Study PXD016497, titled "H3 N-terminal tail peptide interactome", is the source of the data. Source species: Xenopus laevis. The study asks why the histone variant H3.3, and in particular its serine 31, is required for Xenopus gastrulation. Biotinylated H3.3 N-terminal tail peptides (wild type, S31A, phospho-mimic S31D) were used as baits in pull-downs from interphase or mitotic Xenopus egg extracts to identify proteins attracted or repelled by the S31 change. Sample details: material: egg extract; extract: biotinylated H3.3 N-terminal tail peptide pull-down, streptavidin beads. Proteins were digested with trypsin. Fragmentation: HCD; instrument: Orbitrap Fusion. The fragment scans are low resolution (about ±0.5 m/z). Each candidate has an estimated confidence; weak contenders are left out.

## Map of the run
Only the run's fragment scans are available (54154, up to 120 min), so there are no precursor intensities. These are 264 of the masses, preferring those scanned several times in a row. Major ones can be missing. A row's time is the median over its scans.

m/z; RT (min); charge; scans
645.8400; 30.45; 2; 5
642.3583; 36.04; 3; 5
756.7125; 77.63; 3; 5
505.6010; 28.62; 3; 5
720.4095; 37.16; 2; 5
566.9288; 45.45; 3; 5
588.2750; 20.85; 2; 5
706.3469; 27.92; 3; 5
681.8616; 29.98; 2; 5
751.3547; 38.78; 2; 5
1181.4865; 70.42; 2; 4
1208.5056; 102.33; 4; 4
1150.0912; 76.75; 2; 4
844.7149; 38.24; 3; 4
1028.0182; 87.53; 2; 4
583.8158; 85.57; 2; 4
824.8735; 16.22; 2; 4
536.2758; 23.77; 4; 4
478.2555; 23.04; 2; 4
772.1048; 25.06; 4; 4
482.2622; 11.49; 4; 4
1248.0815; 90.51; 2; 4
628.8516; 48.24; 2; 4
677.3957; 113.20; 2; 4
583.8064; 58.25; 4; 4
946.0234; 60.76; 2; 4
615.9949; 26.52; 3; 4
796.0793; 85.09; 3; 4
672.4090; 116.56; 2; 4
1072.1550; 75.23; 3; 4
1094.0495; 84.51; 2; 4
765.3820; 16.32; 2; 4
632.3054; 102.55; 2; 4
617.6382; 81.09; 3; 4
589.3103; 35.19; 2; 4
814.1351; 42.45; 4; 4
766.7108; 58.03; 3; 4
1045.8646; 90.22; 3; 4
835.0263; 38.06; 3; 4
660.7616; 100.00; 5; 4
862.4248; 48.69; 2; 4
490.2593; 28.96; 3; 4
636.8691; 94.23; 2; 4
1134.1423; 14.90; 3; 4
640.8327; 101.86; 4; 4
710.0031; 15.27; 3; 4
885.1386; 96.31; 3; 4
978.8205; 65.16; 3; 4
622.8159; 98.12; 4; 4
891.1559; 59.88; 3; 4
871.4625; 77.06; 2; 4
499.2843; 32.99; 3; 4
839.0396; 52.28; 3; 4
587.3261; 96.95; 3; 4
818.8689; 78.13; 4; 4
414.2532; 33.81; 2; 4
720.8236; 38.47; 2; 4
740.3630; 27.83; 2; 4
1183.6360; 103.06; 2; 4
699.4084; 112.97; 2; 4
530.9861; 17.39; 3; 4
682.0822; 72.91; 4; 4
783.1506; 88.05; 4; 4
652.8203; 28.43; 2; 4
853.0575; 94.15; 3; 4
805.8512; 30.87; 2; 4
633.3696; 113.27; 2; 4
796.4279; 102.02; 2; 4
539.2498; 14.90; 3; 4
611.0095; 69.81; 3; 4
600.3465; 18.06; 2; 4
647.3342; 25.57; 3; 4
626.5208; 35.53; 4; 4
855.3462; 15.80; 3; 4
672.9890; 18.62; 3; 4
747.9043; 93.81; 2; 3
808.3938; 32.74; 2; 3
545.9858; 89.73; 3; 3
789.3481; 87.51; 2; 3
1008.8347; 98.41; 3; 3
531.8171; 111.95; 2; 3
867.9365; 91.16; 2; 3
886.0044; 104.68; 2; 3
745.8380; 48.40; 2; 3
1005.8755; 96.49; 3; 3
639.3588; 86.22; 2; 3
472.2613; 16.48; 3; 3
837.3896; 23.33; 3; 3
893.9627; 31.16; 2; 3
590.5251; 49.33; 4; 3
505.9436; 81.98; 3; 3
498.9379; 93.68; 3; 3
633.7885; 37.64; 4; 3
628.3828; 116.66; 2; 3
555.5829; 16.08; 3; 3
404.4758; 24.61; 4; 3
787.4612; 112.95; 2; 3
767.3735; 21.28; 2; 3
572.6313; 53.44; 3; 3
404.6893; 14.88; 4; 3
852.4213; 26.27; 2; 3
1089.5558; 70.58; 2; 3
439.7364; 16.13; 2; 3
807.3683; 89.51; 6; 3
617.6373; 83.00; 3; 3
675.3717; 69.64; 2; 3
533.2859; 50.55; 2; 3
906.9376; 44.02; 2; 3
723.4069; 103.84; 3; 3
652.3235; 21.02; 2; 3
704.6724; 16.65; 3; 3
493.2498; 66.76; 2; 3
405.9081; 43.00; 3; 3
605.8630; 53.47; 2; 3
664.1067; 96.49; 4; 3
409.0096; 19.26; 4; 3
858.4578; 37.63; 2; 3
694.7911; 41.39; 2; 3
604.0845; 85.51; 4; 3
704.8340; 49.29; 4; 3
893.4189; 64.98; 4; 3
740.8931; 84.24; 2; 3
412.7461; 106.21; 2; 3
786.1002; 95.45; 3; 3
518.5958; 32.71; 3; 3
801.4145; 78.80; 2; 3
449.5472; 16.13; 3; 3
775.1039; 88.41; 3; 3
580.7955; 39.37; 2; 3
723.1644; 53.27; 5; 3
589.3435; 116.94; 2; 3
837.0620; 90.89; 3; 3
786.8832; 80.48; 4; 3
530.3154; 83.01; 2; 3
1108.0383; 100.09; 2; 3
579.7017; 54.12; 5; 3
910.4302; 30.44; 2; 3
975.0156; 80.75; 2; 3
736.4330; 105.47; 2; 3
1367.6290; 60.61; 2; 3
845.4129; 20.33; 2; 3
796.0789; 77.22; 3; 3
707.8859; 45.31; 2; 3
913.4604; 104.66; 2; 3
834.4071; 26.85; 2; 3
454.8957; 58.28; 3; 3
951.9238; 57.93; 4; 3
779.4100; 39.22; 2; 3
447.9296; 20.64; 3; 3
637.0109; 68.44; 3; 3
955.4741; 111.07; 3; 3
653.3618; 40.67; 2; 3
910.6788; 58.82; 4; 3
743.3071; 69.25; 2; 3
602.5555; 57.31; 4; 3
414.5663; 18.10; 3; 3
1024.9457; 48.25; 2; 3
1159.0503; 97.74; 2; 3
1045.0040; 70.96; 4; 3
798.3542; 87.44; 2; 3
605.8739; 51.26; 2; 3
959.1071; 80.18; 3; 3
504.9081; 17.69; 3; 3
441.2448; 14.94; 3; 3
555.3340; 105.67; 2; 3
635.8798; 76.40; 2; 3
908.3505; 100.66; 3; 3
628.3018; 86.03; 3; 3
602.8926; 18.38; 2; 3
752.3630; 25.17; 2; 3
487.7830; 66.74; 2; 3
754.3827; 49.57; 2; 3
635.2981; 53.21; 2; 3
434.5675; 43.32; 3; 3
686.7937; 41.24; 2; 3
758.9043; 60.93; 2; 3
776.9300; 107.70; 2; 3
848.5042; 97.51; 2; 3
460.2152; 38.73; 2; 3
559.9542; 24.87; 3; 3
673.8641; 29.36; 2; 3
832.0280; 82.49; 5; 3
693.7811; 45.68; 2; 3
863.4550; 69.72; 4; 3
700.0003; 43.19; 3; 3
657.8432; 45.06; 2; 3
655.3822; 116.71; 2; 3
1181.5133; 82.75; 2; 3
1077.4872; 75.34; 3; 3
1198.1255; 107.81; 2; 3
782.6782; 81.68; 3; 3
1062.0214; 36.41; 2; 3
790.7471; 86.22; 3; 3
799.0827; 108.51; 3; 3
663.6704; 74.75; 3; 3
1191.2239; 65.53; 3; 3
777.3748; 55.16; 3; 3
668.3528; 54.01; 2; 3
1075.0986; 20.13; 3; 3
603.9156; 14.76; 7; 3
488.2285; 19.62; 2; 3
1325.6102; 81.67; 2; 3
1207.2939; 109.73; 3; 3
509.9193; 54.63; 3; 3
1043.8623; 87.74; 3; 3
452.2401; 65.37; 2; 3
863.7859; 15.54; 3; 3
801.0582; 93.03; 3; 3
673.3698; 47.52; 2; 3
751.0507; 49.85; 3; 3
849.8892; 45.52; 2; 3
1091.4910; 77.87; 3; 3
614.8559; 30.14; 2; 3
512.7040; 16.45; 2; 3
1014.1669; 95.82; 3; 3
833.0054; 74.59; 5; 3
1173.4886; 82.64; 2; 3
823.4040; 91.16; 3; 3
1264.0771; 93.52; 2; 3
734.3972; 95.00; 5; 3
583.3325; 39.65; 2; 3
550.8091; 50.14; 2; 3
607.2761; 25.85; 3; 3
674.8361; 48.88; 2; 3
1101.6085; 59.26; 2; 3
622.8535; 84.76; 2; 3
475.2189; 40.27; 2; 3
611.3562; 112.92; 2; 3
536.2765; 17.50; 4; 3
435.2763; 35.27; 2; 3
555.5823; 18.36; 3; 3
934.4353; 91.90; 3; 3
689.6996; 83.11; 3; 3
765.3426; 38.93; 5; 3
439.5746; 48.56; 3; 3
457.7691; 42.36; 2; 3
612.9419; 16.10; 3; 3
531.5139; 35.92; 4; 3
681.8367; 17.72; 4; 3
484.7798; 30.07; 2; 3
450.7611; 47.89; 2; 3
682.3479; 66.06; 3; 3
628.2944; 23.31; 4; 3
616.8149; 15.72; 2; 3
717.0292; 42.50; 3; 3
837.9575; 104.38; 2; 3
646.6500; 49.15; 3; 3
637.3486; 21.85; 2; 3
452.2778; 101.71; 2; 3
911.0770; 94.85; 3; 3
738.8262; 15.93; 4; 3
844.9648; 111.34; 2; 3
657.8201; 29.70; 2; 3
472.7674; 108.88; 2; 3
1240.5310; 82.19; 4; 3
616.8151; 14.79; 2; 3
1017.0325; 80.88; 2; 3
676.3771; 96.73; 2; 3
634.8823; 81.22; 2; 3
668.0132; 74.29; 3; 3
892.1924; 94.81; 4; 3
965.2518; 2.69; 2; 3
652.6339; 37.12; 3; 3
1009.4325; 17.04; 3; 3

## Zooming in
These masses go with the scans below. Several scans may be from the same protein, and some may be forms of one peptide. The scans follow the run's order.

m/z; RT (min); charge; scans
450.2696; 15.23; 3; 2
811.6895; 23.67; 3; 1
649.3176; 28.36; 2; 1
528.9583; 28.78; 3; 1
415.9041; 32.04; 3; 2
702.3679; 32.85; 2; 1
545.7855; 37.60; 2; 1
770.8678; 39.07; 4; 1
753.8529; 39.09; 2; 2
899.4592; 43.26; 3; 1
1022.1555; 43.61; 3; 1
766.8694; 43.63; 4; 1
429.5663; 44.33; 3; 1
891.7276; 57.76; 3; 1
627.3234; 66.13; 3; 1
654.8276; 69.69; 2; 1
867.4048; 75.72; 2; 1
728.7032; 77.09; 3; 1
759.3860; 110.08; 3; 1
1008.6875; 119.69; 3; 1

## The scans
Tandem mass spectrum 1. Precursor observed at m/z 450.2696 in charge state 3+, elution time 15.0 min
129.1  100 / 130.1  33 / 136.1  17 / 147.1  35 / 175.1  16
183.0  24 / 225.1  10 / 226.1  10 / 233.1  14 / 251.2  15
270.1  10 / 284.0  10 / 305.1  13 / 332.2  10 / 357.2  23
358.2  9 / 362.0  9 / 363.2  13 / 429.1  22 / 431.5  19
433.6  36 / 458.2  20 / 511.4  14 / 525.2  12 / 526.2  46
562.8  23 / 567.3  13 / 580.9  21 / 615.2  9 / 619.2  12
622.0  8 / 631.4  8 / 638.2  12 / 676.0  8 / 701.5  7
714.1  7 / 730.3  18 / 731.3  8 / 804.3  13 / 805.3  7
Peak annotations: 147.1 = y1; 332.2 = y3; 429.1 = y4; 526.2 = y5; 511.4 = b5; 129.1 = y1-H2O
Possible sequences:
#1 KGLPDAKIPPNAK - fairly confident

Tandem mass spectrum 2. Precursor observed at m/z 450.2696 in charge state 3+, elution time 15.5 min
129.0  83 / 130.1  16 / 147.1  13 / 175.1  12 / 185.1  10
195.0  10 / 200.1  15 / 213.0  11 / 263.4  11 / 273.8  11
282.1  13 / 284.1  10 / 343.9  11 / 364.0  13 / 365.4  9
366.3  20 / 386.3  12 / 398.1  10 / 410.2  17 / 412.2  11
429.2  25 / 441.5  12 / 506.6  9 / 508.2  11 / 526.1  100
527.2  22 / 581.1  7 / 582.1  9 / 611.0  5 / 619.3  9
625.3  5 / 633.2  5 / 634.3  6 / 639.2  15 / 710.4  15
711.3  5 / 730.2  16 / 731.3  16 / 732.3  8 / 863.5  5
Peak annotations: 147.1 = y1; 429.2 = y4; 611.0 = y12 2+; 710.4 = b7; 129.0 = y1-H2O; 200.1 = y2-H2O; 508.2 = y5-H2O; 412.2 = y4-NH3 or b8 2+; 526.1 = y5 or y10 2+; 582.1 = b6 or y11 2+; 711.3 = b7 13C
Possible sequences:
#1 KGLPDAKIPPNAK - confident

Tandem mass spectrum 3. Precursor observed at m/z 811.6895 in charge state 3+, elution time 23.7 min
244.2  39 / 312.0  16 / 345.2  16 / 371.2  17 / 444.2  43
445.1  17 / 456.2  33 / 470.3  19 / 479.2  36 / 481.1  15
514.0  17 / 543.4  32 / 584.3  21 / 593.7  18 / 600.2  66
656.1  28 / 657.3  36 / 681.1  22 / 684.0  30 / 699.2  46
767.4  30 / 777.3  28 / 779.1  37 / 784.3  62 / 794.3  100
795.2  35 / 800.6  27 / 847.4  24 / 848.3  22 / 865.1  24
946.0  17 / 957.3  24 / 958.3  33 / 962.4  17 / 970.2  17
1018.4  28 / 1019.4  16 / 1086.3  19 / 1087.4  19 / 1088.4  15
Peak annotations: 244.2 = y2; 345.2 = y3; 847.4 = y8; 481.1 = y9 2+; 1018.4 = y10; 444.2 = b4; 957.3 = b8; 479.2 = b8 2+; 1086.3 = b9; 794.3 = b14 2+; 445.1 = b4 13C; 1019.4 = y10 13C
Possible sequences:
#1 RGETPDWDEQNSGNADQTSTPK - fairly confident

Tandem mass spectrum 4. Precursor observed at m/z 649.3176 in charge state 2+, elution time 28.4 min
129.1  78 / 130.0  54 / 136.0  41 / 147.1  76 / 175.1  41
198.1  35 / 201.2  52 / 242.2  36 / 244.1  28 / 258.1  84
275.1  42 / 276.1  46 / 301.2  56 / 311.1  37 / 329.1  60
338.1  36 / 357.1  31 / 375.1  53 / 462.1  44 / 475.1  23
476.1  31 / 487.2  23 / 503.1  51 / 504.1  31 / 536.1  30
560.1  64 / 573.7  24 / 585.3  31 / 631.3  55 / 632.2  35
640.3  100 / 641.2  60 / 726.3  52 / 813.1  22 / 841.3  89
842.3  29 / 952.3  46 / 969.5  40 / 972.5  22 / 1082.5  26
Peak annotations: 147.1 = y1; 276.1 = y2; 375.1 = y3; 462.1 = y4; 726.3 = y6; 841.3 = y7; 969.5 = y8; 1082.5 = y9; 585.3 = y10 2+; 329.1 = b3; 129.1 = y1-H2O; 198.1 = b2-H2O; 311.1 = b3-H2O; 301.2 = a3; 640.3 = p-H2O 2+; 136.0 = imm Y; 842.3 = y7 13C
Possible sequences:
#1 QSLQDTYSVEK - confident

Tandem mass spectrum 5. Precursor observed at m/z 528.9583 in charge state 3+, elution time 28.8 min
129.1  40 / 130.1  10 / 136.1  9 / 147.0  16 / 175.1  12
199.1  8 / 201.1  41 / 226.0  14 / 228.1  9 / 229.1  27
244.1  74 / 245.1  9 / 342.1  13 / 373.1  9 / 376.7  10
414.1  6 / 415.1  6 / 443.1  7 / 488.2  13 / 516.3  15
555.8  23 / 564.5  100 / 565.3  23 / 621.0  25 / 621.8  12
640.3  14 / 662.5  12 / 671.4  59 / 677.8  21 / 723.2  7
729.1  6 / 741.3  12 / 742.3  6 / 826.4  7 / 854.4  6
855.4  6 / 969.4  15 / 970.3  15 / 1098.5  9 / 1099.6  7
Peak annotations: 147.0 = y1; 244.1 = y2; 414.1 = b4; 640.3 = b6; 741.3 = b7; 854.4 = b8; 969.4 = b9; 1098.5 = b10; 671.4 = b12 2+; 129.1 = y1-H2O; 226.0 = y2-H2O; 342.1 = y3-NH3; 742.3 = b7 13C; 1099.6 = b10 13C
Possible sequences:
#1 AARDLLTLDEKDPK - confident

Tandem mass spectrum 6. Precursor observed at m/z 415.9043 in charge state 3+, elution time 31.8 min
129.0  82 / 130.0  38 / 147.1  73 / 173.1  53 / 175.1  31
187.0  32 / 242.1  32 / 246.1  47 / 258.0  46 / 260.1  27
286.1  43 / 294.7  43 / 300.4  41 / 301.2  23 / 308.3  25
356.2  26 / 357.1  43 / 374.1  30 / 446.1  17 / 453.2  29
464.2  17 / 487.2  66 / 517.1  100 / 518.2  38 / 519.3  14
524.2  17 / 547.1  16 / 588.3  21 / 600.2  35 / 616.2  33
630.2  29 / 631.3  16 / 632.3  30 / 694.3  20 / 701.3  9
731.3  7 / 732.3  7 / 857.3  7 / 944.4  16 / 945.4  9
Peak annotations: none made
Possible sequences: none found

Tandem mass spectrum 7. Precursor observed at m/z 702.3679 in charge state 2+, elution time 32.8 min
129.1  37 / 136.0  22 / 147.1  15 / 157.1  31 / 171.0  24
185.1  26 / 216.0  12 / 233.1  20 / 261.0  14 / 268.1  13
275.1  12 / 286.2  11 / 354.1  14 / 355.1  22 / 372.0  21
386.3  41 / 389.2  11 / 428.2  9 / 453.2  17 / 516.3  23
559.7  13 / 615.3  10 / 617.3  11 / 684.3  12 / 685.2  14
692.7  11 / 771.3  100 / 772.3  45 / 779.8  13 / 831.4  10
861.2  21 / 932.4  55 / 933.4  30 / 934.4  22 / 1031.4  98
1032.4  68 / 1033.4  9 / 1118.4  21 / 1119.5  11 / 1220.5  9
Peak annotations: 617.3 = y5; 771.3 = y7; 386.3 = y7 2+; 934.4 = y8; 1031.4 = y9; 516.3 = y9 2+; 1118.4 = y10; 559.7 = y10 2+; 185.1 = b2; 286.2 = b3; 268.1 = b3-H2O; 355.1 = b4-H2O; 615.3 = b6-H2O; 157.1 = a2; 136.0 = imm Y; 772.3 = y7 13C; 1032.4 = y9 13C; 1119.5 = y10 13C
Possible sequences:
#1 ALTSPYPGSQVQR - confident

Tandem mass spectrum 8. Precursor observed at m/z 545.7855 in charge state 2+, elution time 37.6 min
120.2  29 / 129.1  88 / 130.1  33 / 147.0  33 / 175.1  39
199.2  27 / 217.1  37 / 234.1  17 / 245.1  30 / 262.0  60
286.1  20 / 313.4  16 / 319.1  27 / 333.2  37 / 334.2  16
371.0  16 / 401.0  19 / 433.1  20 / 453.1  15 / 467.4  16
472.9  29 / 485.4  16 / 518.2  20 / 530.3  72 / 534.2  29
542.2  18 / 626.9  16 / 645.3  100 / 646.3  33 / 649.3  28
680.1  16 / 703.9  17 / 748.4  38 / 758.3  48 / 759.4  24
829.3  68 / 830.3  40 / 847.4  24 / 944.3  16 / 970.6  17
Peak annotations: 175.1 = y1; 530.3 = y5; 645.3 = y6; 758.3 = y7; 829.3 = y8; 262.0 = b2; 333.2 = b3; 286.1 = y2-NH3; 245.1 = b2-NH3; 234.1 = a2; 646.3 = y6 13C; 759.4 = y7 13C; 830.3 = y8 13C
Possible sequences:
#1 FNALDGAVQR - confident

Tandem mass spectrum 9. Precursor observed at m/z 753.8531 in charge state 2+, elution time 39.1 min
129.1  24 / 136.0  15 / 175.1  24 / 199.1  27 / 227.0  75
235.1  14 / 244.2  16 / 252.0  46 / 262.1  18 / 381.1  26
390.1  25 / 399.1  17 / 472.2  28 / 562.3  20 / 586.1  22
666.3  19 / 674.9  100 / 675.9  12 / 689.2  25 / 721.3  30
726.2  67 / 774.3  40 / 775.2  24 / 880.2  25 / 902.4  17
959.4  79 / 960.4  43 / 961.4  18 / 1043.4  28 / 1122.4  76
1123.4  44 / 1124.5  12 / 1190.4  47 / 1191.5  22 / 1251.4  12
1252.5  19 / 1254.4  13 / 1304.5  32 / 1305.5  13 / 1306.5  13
Peak annotations: 175.1 = y1; 262.1 = y2; 472.2 = y4; 586.1 = y5; 774.3 = y7; 902.4 = y8; 959.4 = y9; 1122.4 = y10; 1251.4 = y11; 674.9 = y12 2+; 136.0 = imm Y; 775.2 = y7 13C; 960.4 = y9 13C; 1123.4 = y10 13C
Possible sequences:
#1 ASPEYGQGMNPISR - confident

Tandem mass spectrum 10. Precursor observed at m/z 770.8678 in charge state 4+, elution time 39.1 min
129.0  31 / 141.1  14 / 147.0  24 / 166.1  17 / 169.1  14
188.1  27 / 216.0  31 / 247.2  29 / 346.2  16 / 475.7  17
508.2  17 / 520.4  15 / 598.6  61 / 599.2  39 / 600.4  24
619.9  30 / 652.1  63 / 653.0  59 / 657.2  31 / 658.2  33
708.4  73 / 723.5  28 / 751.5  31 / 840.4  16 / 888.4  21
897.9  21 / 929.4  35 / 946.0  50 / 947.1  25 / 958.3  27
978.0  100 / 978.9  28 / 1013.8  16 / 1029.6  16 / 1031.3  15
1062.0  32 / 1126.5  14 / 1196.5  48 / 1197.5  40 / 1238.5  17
Peak annotations: 929.4 = y15 2+; 619.9 = y15 3+; 978.0 = y16 2+; 1013.8 = y17 2+; 1062.0 = y18 2+; 708.4 = y18 3+; 216.0 = b2; 958.3 = b9; 1126.5 = b11; 188.1 = a2; 346.2 = a4
Possible sequences:
#1 NTASQKEQAPAPPNNTEPHQLNDYLM[+15.9949]R - fairly confident

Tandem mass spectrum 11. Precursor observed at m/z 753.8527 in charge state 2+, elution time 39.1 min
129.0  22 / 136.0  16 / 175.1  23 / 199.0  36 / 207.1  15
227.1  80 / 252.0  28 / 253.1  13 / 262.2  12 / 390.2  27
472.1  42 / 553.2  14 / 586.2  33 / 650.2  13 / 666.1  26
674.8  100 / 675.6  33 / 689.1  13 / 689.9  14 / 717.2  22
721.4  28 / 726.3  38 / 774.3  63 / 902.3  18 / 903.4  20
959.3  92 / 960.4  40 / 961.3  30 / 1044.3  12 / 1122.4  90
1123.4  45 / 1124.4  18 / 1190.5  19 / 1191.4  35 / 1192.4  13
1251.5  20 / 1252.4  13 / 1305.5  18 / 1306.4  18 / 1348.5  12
Same precursor as scan 9 and at about the same time. Shared peaks include scan 9's y4, y5, y7, y8, y9, y10, y11 and y12 2+.
Peak annotations: 175.1 = y1; 262.2 = y2; 472.1 = y4; 586.2 = y5; 717.2 = y6; 774.3 = y7; 902.3 = y8; 959.3 = y9; 1122.4 = y10; 1251.5 = y11; 1348.5 = y12; 674.8 = y12 2+; 903.4 = b9-H2O; 136.0 = imm Y; 960.4 = y9 13C; 1123.4 = y10 13C; 1252.4 = y11 13C
Possible sequences:
#1 ASPEYGQGMNPISR - confident

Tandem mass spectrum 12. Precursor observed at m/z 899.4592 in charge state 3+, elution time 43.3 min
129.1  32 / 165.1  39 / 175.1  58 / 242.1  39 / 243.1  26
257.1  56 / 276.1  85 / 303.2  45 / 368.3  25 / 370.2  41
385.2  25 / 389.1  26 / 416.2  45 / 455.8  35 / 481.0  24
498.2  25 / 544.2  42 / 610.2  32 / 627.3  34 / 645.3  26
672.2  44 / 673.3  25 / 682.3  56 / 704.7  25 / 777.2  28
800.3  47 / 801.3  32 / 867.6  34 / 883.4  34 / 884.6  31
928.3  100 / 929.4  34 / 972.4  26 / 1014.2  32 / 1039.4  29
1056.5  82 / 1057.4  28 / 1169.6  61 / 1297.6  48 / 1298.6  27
Peak annotations: 175.1 = y1; 303.2 = y2; 416.2 = y3; 544.2 = y4; 672.2 = y5; 800.3 = y6; 928.3 = y7; 1056.5 = y8; 1169.6 = y9; 1297.6 = y10; 777.2 = y12 2+; 276.1 = b2; 389.1 = b3; 645.3 = b5; 1039.4 = y8-NH3; 883.4 = b7-H2O; 627.3 = b5-H2O or b10-H2O 2+; 704.7 = y11-NH3 2+ or y11-H2O 2+; 673.3 = y5 13C; 801.3 = y6 13C; 929.4 = y7 13C; 1057.4 = y8 13C; 1298.6 = y10 13C
Possible sequences:
#1 FQLQQQQNQQQQLQQQQQLQR - confident

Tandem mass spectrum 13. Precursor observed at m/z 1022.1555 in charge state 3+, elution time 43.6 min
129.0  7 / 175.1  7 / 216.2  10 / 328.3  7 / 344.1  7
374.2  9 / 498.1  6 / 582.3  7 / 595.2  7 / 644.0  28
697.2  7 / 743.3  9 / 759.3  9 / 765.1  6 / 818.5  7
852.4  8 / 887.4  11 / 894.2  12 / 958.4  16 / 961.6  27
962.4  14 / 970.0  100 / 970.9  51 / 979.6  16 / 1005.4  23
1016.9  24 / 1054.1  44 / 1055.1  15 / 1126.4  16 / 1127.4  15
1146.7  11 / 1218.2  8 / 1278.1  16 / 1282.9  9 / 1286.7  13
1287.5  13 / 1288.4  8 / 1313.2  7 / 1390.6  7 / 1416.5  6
Against scan 10, this peptide measures about 16.00 Da lighter. Recurring here: that scan's b2, b9 and b11. Shifted by that mass, divided by the ion's charge: that scan's y16 2+ to 970.0, y17 2+ to 1005.4, y18 2+ to 1054.1.
Peak annotations: 175.1 = y1; 582.3 = y4; 697.2 = y5; 595.2 = y9 2+; 1286.7 = y10; 644.0 = y10 2+; 970.0 = y16 2+; 1005.4 = y17 2+; 1054.1 = y18 2+; 1218.2 = y21 2+; 216.2 = b2; 374.2 = b4; 759.3 = b7; 887.4 = b8; 958.4 = b9; 1126.4 = b11; 1287.5 = y10 13C
Possible sequences:
#1 NTASQKEQAPAPPNNTEPHQLNDYLMR - confident

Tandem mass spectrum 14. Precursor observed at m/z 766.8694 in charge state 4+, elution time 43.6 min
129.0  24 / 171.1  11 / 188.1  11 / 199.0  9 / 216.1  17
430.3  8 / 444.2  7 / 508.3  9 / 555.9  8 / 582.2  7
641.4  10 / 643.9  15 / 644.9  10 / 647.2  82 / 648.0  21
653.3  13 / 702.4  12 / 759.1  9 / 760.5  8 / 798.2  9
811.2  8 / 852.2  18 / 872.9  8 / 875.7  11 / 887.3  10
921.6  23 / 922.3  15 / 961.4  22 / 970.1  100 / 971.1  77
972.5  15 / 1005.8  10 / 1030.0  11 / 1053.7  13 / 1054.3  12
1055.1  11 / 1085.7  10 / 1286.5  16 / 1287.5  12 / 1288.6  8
The same neutral mass as scan 13, at another charge and at about the same time. The peaks in common include scan 13's b2, b8, y4, y10, y10 2+, y16 2+, y17 2+ and y18 2+.
Peak annotations: 582.2 = y4; 811.2 = y6; 1286.5 = y10; 643.9 = y10 2+; 872.9 = y14 2+; 921.6 = y15 2+; 970.1 = y16 2+; 647.2 = y16 3+; 1005.8 = y17 2+; 1054.3 = y18 2+; 216.1 = b2; 887.3 = b8; 444.2 = b8 2+; 199.0 = b2-NH3; 188.1 = a2; 759.1 = y12 2+ or b7; 1287.5 = y10 13C
Possible sequences:
#1 NTASQKEQAPAPPNNTEPHQLNDYLMR - fairly confident

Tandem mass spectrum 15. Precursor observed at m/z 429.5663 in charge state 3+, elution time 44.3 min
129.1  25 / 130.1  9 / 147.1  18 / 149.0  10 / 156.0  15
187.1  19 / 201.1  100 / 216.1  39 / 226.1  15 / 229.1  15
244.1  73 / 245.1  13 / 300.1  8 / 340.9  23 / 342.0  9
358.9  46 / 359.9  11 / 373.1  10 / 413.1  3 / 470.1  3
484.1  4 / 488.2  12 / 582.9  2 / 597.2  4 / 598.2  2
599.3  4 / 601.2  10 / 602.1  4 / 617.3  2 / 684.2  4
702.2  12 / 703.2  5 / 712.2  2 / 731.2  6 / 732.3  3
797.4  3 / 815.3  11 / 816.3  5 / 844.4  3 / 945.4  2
Peak annotations: 147.1 = y1; 244.1 = y2; 731.2 = y6; 844.4 = y7; 945.4 = y8; 229.1 = b2; 129.1 = y1-H2O; 226.1 = y2-H2O; 599.3 = y5-NH3; 201.1 = a2; 732.3 = y6 13C
Possible sequences:
#1 DLLTLDEKDPK - confident

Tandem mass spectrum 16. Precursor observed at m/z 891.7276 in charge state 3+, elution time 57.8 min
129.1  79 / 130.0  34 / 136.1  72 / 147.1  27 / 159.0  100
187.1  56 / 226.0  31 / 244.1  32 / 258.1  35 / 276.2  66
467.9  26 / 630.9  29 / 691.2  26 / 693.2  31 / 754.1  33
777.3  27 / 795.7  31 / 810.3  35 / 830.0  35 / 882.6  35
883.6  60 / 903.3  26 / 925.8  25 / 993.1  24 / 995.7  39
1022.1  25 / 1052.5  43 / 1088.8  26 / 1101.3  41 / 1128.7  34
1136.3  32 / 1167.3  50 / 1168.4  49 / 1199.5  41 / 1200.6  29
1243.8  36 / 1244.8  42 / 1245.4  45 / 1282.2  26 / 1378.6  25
Peak annotations: 147.1 = y1; 276.2 = y2; 691.2 = y5; 1052.5 = y8; 1167.3 = y9; 1243.8 = y20 2+; 830.0 = y20 3+; 187.1 = b2; 777.3 = b7; 1136.3 = b10; 1378.6 = b12; 754.1 = b13 2+; 1199.5 = b20 2+; 129.1 = y1-H2O; 136.1 = imm Y; 159.0 = imm W
Possible sequences:
#1 SVYVDGRDDELEKDTMENWDEK - fairly confident

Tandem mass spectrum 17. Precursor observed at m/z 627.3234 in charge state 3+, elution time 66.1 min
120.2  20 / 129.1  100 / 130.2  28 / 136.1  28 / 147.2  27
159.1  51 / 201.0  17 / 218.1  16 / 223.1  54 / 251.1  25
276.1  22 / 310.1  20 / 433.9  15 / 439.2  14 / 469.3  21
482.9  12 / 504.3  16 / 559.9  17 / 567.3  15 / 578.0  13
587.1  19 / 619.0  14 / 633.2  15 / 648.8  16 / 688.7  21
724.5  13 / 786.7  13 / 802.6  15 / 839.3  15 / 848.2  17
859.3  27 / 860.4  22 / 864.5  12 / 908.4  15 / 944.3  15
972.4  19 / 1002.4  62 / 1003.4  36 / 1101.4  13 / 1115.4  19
Peak annotations: 147.2 = y1; 310.1 = y2; 439.2 = y3; 567.3 = y4; 859.3 = y6; 972.4 = y7; 1101.4 = y8; 688.7 = y10 2+; 276.1 = b2; 504.3 = b4; 908.4 = b7; 129.1 = y1-H2O; 633.2 = b5-H2O; 136.1 = imm Y
Possible sequences:
#1 FKDIFQEIYEKEYK - confident

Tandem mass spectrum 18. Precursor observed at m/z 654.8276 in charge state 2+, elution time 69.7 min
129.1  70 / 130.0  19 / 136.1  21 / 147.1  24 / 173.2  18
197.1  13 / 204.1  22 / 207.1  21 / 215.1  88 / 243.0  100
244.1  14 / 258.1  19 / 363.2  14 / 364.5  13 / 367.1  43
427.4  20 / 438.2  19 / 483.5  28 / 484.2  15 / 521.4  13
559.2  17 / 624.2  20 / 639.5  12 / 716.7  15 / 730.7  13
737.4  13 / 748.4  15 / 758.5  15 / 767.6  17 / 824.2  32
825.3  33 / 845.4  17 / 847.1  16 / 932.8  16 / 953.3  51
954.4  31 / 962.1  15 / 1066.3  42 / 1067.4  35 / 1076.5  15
Peak annotations: 147.1 = y1; 204.1 = y2; 367.1 = y3; 438.2 = y4; 624.2 = y5; 824.2 = y7; 953.3 = y8; 1066.3 = y9; 243.0 = b2; 129.1 = y1-H2O; 215.1 = a2; 136.1 = imm Y; 954.4 = y8 13C; 1067.4 = y9 13C
Possible sequences:
#1 LEIEAEWAYGK - confident

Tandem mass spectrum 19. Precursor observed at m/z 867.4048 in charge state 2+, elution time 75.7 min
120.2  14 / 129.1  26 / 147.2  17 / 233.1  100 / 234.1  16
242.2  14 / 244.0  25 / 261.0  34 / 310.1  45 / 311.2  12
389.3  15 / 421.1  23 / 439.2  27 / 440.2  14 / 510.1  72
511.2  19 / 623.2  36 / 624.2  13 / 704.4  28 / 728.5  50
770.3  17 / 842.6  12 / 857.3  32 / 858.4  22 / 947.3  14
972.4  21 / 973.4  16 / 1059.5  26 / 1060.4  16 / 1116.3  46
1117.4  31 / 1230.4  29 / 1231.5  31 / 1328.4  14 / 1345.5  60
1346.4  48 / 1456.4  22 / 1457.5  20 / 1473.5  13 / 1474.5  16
Peak annotations: 147.2 = y1; 310.1 = y2; 439.2 = y3; 510.1 = y4; 623.2 = y5; 770.3 = y6; 857.3 = y7; 972.4 = y8; 1059.5 = y9; 1116.3 = y10; 1230.4 = y11; 1345.5 = y12; 1473.5 = y13; 261.0 = b2; 389.3 = b3; 129.1 = y1-H2O; 421.1 = y3-H2O; 1328.4 = y12-NH3; 728.5 = y13-H2O 2+; 244.0 = b2-NH3; 947.3 = b9-NH3; 233.1 = a2; 511.2 = y4 13C; 624.2 = y5 13C; 973.4 = y8 13C; 1060.4 = y9 13C; 1117.4 = y10 13C; 1346.4 = y12 13C
Possible sequences:
#1 FLQDNGSDSFLAEYK - confident

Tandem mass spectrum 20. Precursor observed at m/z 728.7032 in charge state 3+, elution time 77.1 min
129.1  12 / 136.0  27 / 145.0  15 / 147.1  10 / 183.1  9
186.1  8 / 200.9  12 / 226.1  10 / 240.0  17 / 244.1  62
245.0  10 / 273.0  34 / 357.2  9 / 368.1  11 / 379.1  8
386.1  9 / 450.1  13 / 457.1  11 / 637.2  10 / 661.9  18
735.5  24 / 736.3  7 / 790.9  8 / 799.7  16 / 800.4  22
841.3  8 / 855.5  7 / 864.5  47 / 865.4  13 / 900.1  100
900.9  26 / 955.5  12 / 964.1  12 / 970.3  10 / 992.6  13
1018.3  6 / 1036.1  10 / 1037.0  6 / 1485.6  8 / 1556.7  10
Peak annotations: 147.1 = y1; 244.1 = y2; 357.2 = y3; 841.3 = y8; 970.3 = y9; 661.9 = y12 2+; 735.5 = y13 2+; 799.7 = y14 2+; 864.5 = y15 2+; 900.1 = y16 2+; 964.1 = y17 2+; 992.6 = y18 2+; 1036.1 = y19 2+; 200.9 = b2; 386.1 = b4; 457.1 = b5; 1018.3 = b9; 129.1 = y1-H2O; 226.1 = y2-H2O; 790.9 = y14-H2O 2+; 855.5 = y15-H2O 2+; 183.1 = b2-H2O; 240.0 = b3-H2O; 368.1 = b4-H2O
Possible sequences:
#1 [+42.0106]-ASGQAEEFRPVELGGQELPK - confident

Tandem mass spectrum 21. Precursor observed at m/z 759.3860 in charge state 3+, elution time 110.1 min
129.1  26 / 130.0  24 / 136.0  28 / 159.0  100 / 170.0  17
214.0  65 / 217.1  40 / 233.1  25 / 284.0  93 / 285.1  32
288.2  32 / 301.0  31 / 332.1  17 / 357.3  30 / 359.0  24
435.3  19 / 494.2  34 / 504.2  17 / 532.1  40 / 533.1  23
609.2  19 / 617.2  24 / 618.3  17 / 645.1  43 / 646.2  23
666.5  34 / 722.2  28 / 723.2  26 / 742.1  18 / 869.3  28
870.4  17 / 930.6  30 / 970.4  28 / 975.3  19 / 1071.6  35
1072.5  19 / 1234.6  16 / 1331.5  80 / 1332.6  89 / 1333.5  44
Peak annotations: 357.3 = y3; 494.2 = y4; 609.2 = y5; 722.2 = y6; 869.3 = y7; 435.3 = y7 2+; 970.4 = y8; 1071.6 = y9; 1234.6 = y10; 1331.5 = y11; 666.5 = y11 2+; 301.0 = b2; 129.1 = y1-H2O; 284.0 = b2-NH3; 136.0 = imm Y; 159.0 = imm W; 870.4 = y7 13C; 1072.5 = y9 13C
Possible sequences:
#1 WNPFSEALPYTTFIDHPLK - confident

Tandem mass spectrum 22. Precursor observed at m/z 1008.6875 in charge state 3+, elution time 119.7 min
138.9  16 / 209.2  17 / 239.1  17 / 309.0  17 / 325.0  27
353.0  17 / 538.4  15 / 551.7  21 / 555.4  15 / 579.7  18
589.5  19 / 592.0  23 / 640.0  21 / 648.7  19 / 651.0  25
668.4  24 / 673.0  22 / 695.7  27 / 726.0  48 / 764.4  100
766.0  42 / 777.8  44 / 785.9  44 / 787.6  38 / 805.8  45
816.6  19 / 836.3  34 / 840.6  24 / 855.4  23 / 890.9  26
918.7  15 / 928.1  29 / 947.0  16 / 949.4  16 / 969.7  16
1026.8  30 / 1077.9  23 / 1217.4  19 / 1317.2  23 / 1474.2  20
Peak annotations: none made
Possible sequences: not identified

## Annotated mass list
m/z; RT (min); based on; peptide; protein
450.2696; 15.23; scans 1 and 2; KGLPDAKIPPNAK; fkbp3.L
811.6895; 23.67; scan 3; RGETPDWDEQNSGNADQTSTPK; stau2.L
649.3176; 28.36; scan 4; QSLQDTYSVEK; nudt9.L
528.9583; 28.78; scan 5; AARDLLTLDEKDPK; rps9
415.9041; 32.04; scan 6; unknown; -
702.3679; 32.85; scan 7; ALTSPYPGSQVQR; nudt9.L
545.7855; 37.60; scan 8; FNALDGAVQR; nudt9.L
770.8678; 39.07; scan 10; NTASQKEQAPAPPNNTEPHQLNDYLM[+15.9949]R; tprg1.L
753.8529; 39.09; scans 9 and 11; ASPEYGQGMNPISR; stau2.L
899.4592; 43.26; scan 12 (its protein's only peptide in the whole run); FQLQQQQNQQQQLQQQQQLQR; med15.S (rests on one peptide)
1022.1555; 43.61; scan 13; NTASQKEQAPAPPNNTEPHQLNDYLMR; tprg1.L
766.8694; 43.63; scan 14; NTASQKEQAPAPPNNTEPHQLNDYLMR; tprg1.L
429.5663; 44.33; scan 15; DLLTLDEKDPK; rps9
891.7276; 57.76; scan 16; SVYVDGRDDELEKDTMENWDEK; zc3h15
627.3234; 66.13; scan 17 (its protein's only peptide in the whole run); FKDIFQEIYEKEYK; idh1.L (rests on one peptide)
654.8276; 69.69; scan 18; LEIEAEWAYGK; fkbp3.L
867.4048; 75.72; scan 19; FLQDNGSDSFLAEYK; fkbp3.L
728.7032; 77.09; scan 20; [+42.0106]-ASGQAEEFRPVELGGQELPK; tprg1.L
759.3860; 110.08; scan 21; WNPFSEALPYTTFIDHPLK; tprg1.L
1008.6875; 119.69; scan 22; unknown; -

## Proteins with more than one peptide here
- Scans 1, 2, 18 and 19: 3 peptides of peptidylprolyl isomerase (fkbp3.L, Q3B8M1). These scans cover residues 29-43 and 191-214 of its 225 residues.
- Scans 3, 9 and 11: 2 peptides of Double-stranded RNA-binding protein Staufen homolog 2 (stau2.L, A0A8J1KVT6). These scans cover residues 409-422 and 499-520 of its 717 residues.
- Scans 4, 7 and 8: 3 peptides of ADP-ribose pyrophosphatase, mitochondrial (nudt9.L, Q0IHC0). These scans cover residues 50-62 and 109-129 of its 323 residues.
- Scans 5 and 15: 2 peptides of Small ribosomal subunit protein uS4 (rps9, Q7ZYU4). These scans cover residues 56-69 of its 194 residues.
- Scans 10, 13, 14, 20 and 21: 3 peptides of MGC68514 protein (tprg1.L, Q6P416). These scans cover residues 2-21, 27-53 and 171-189 of its 264 residues.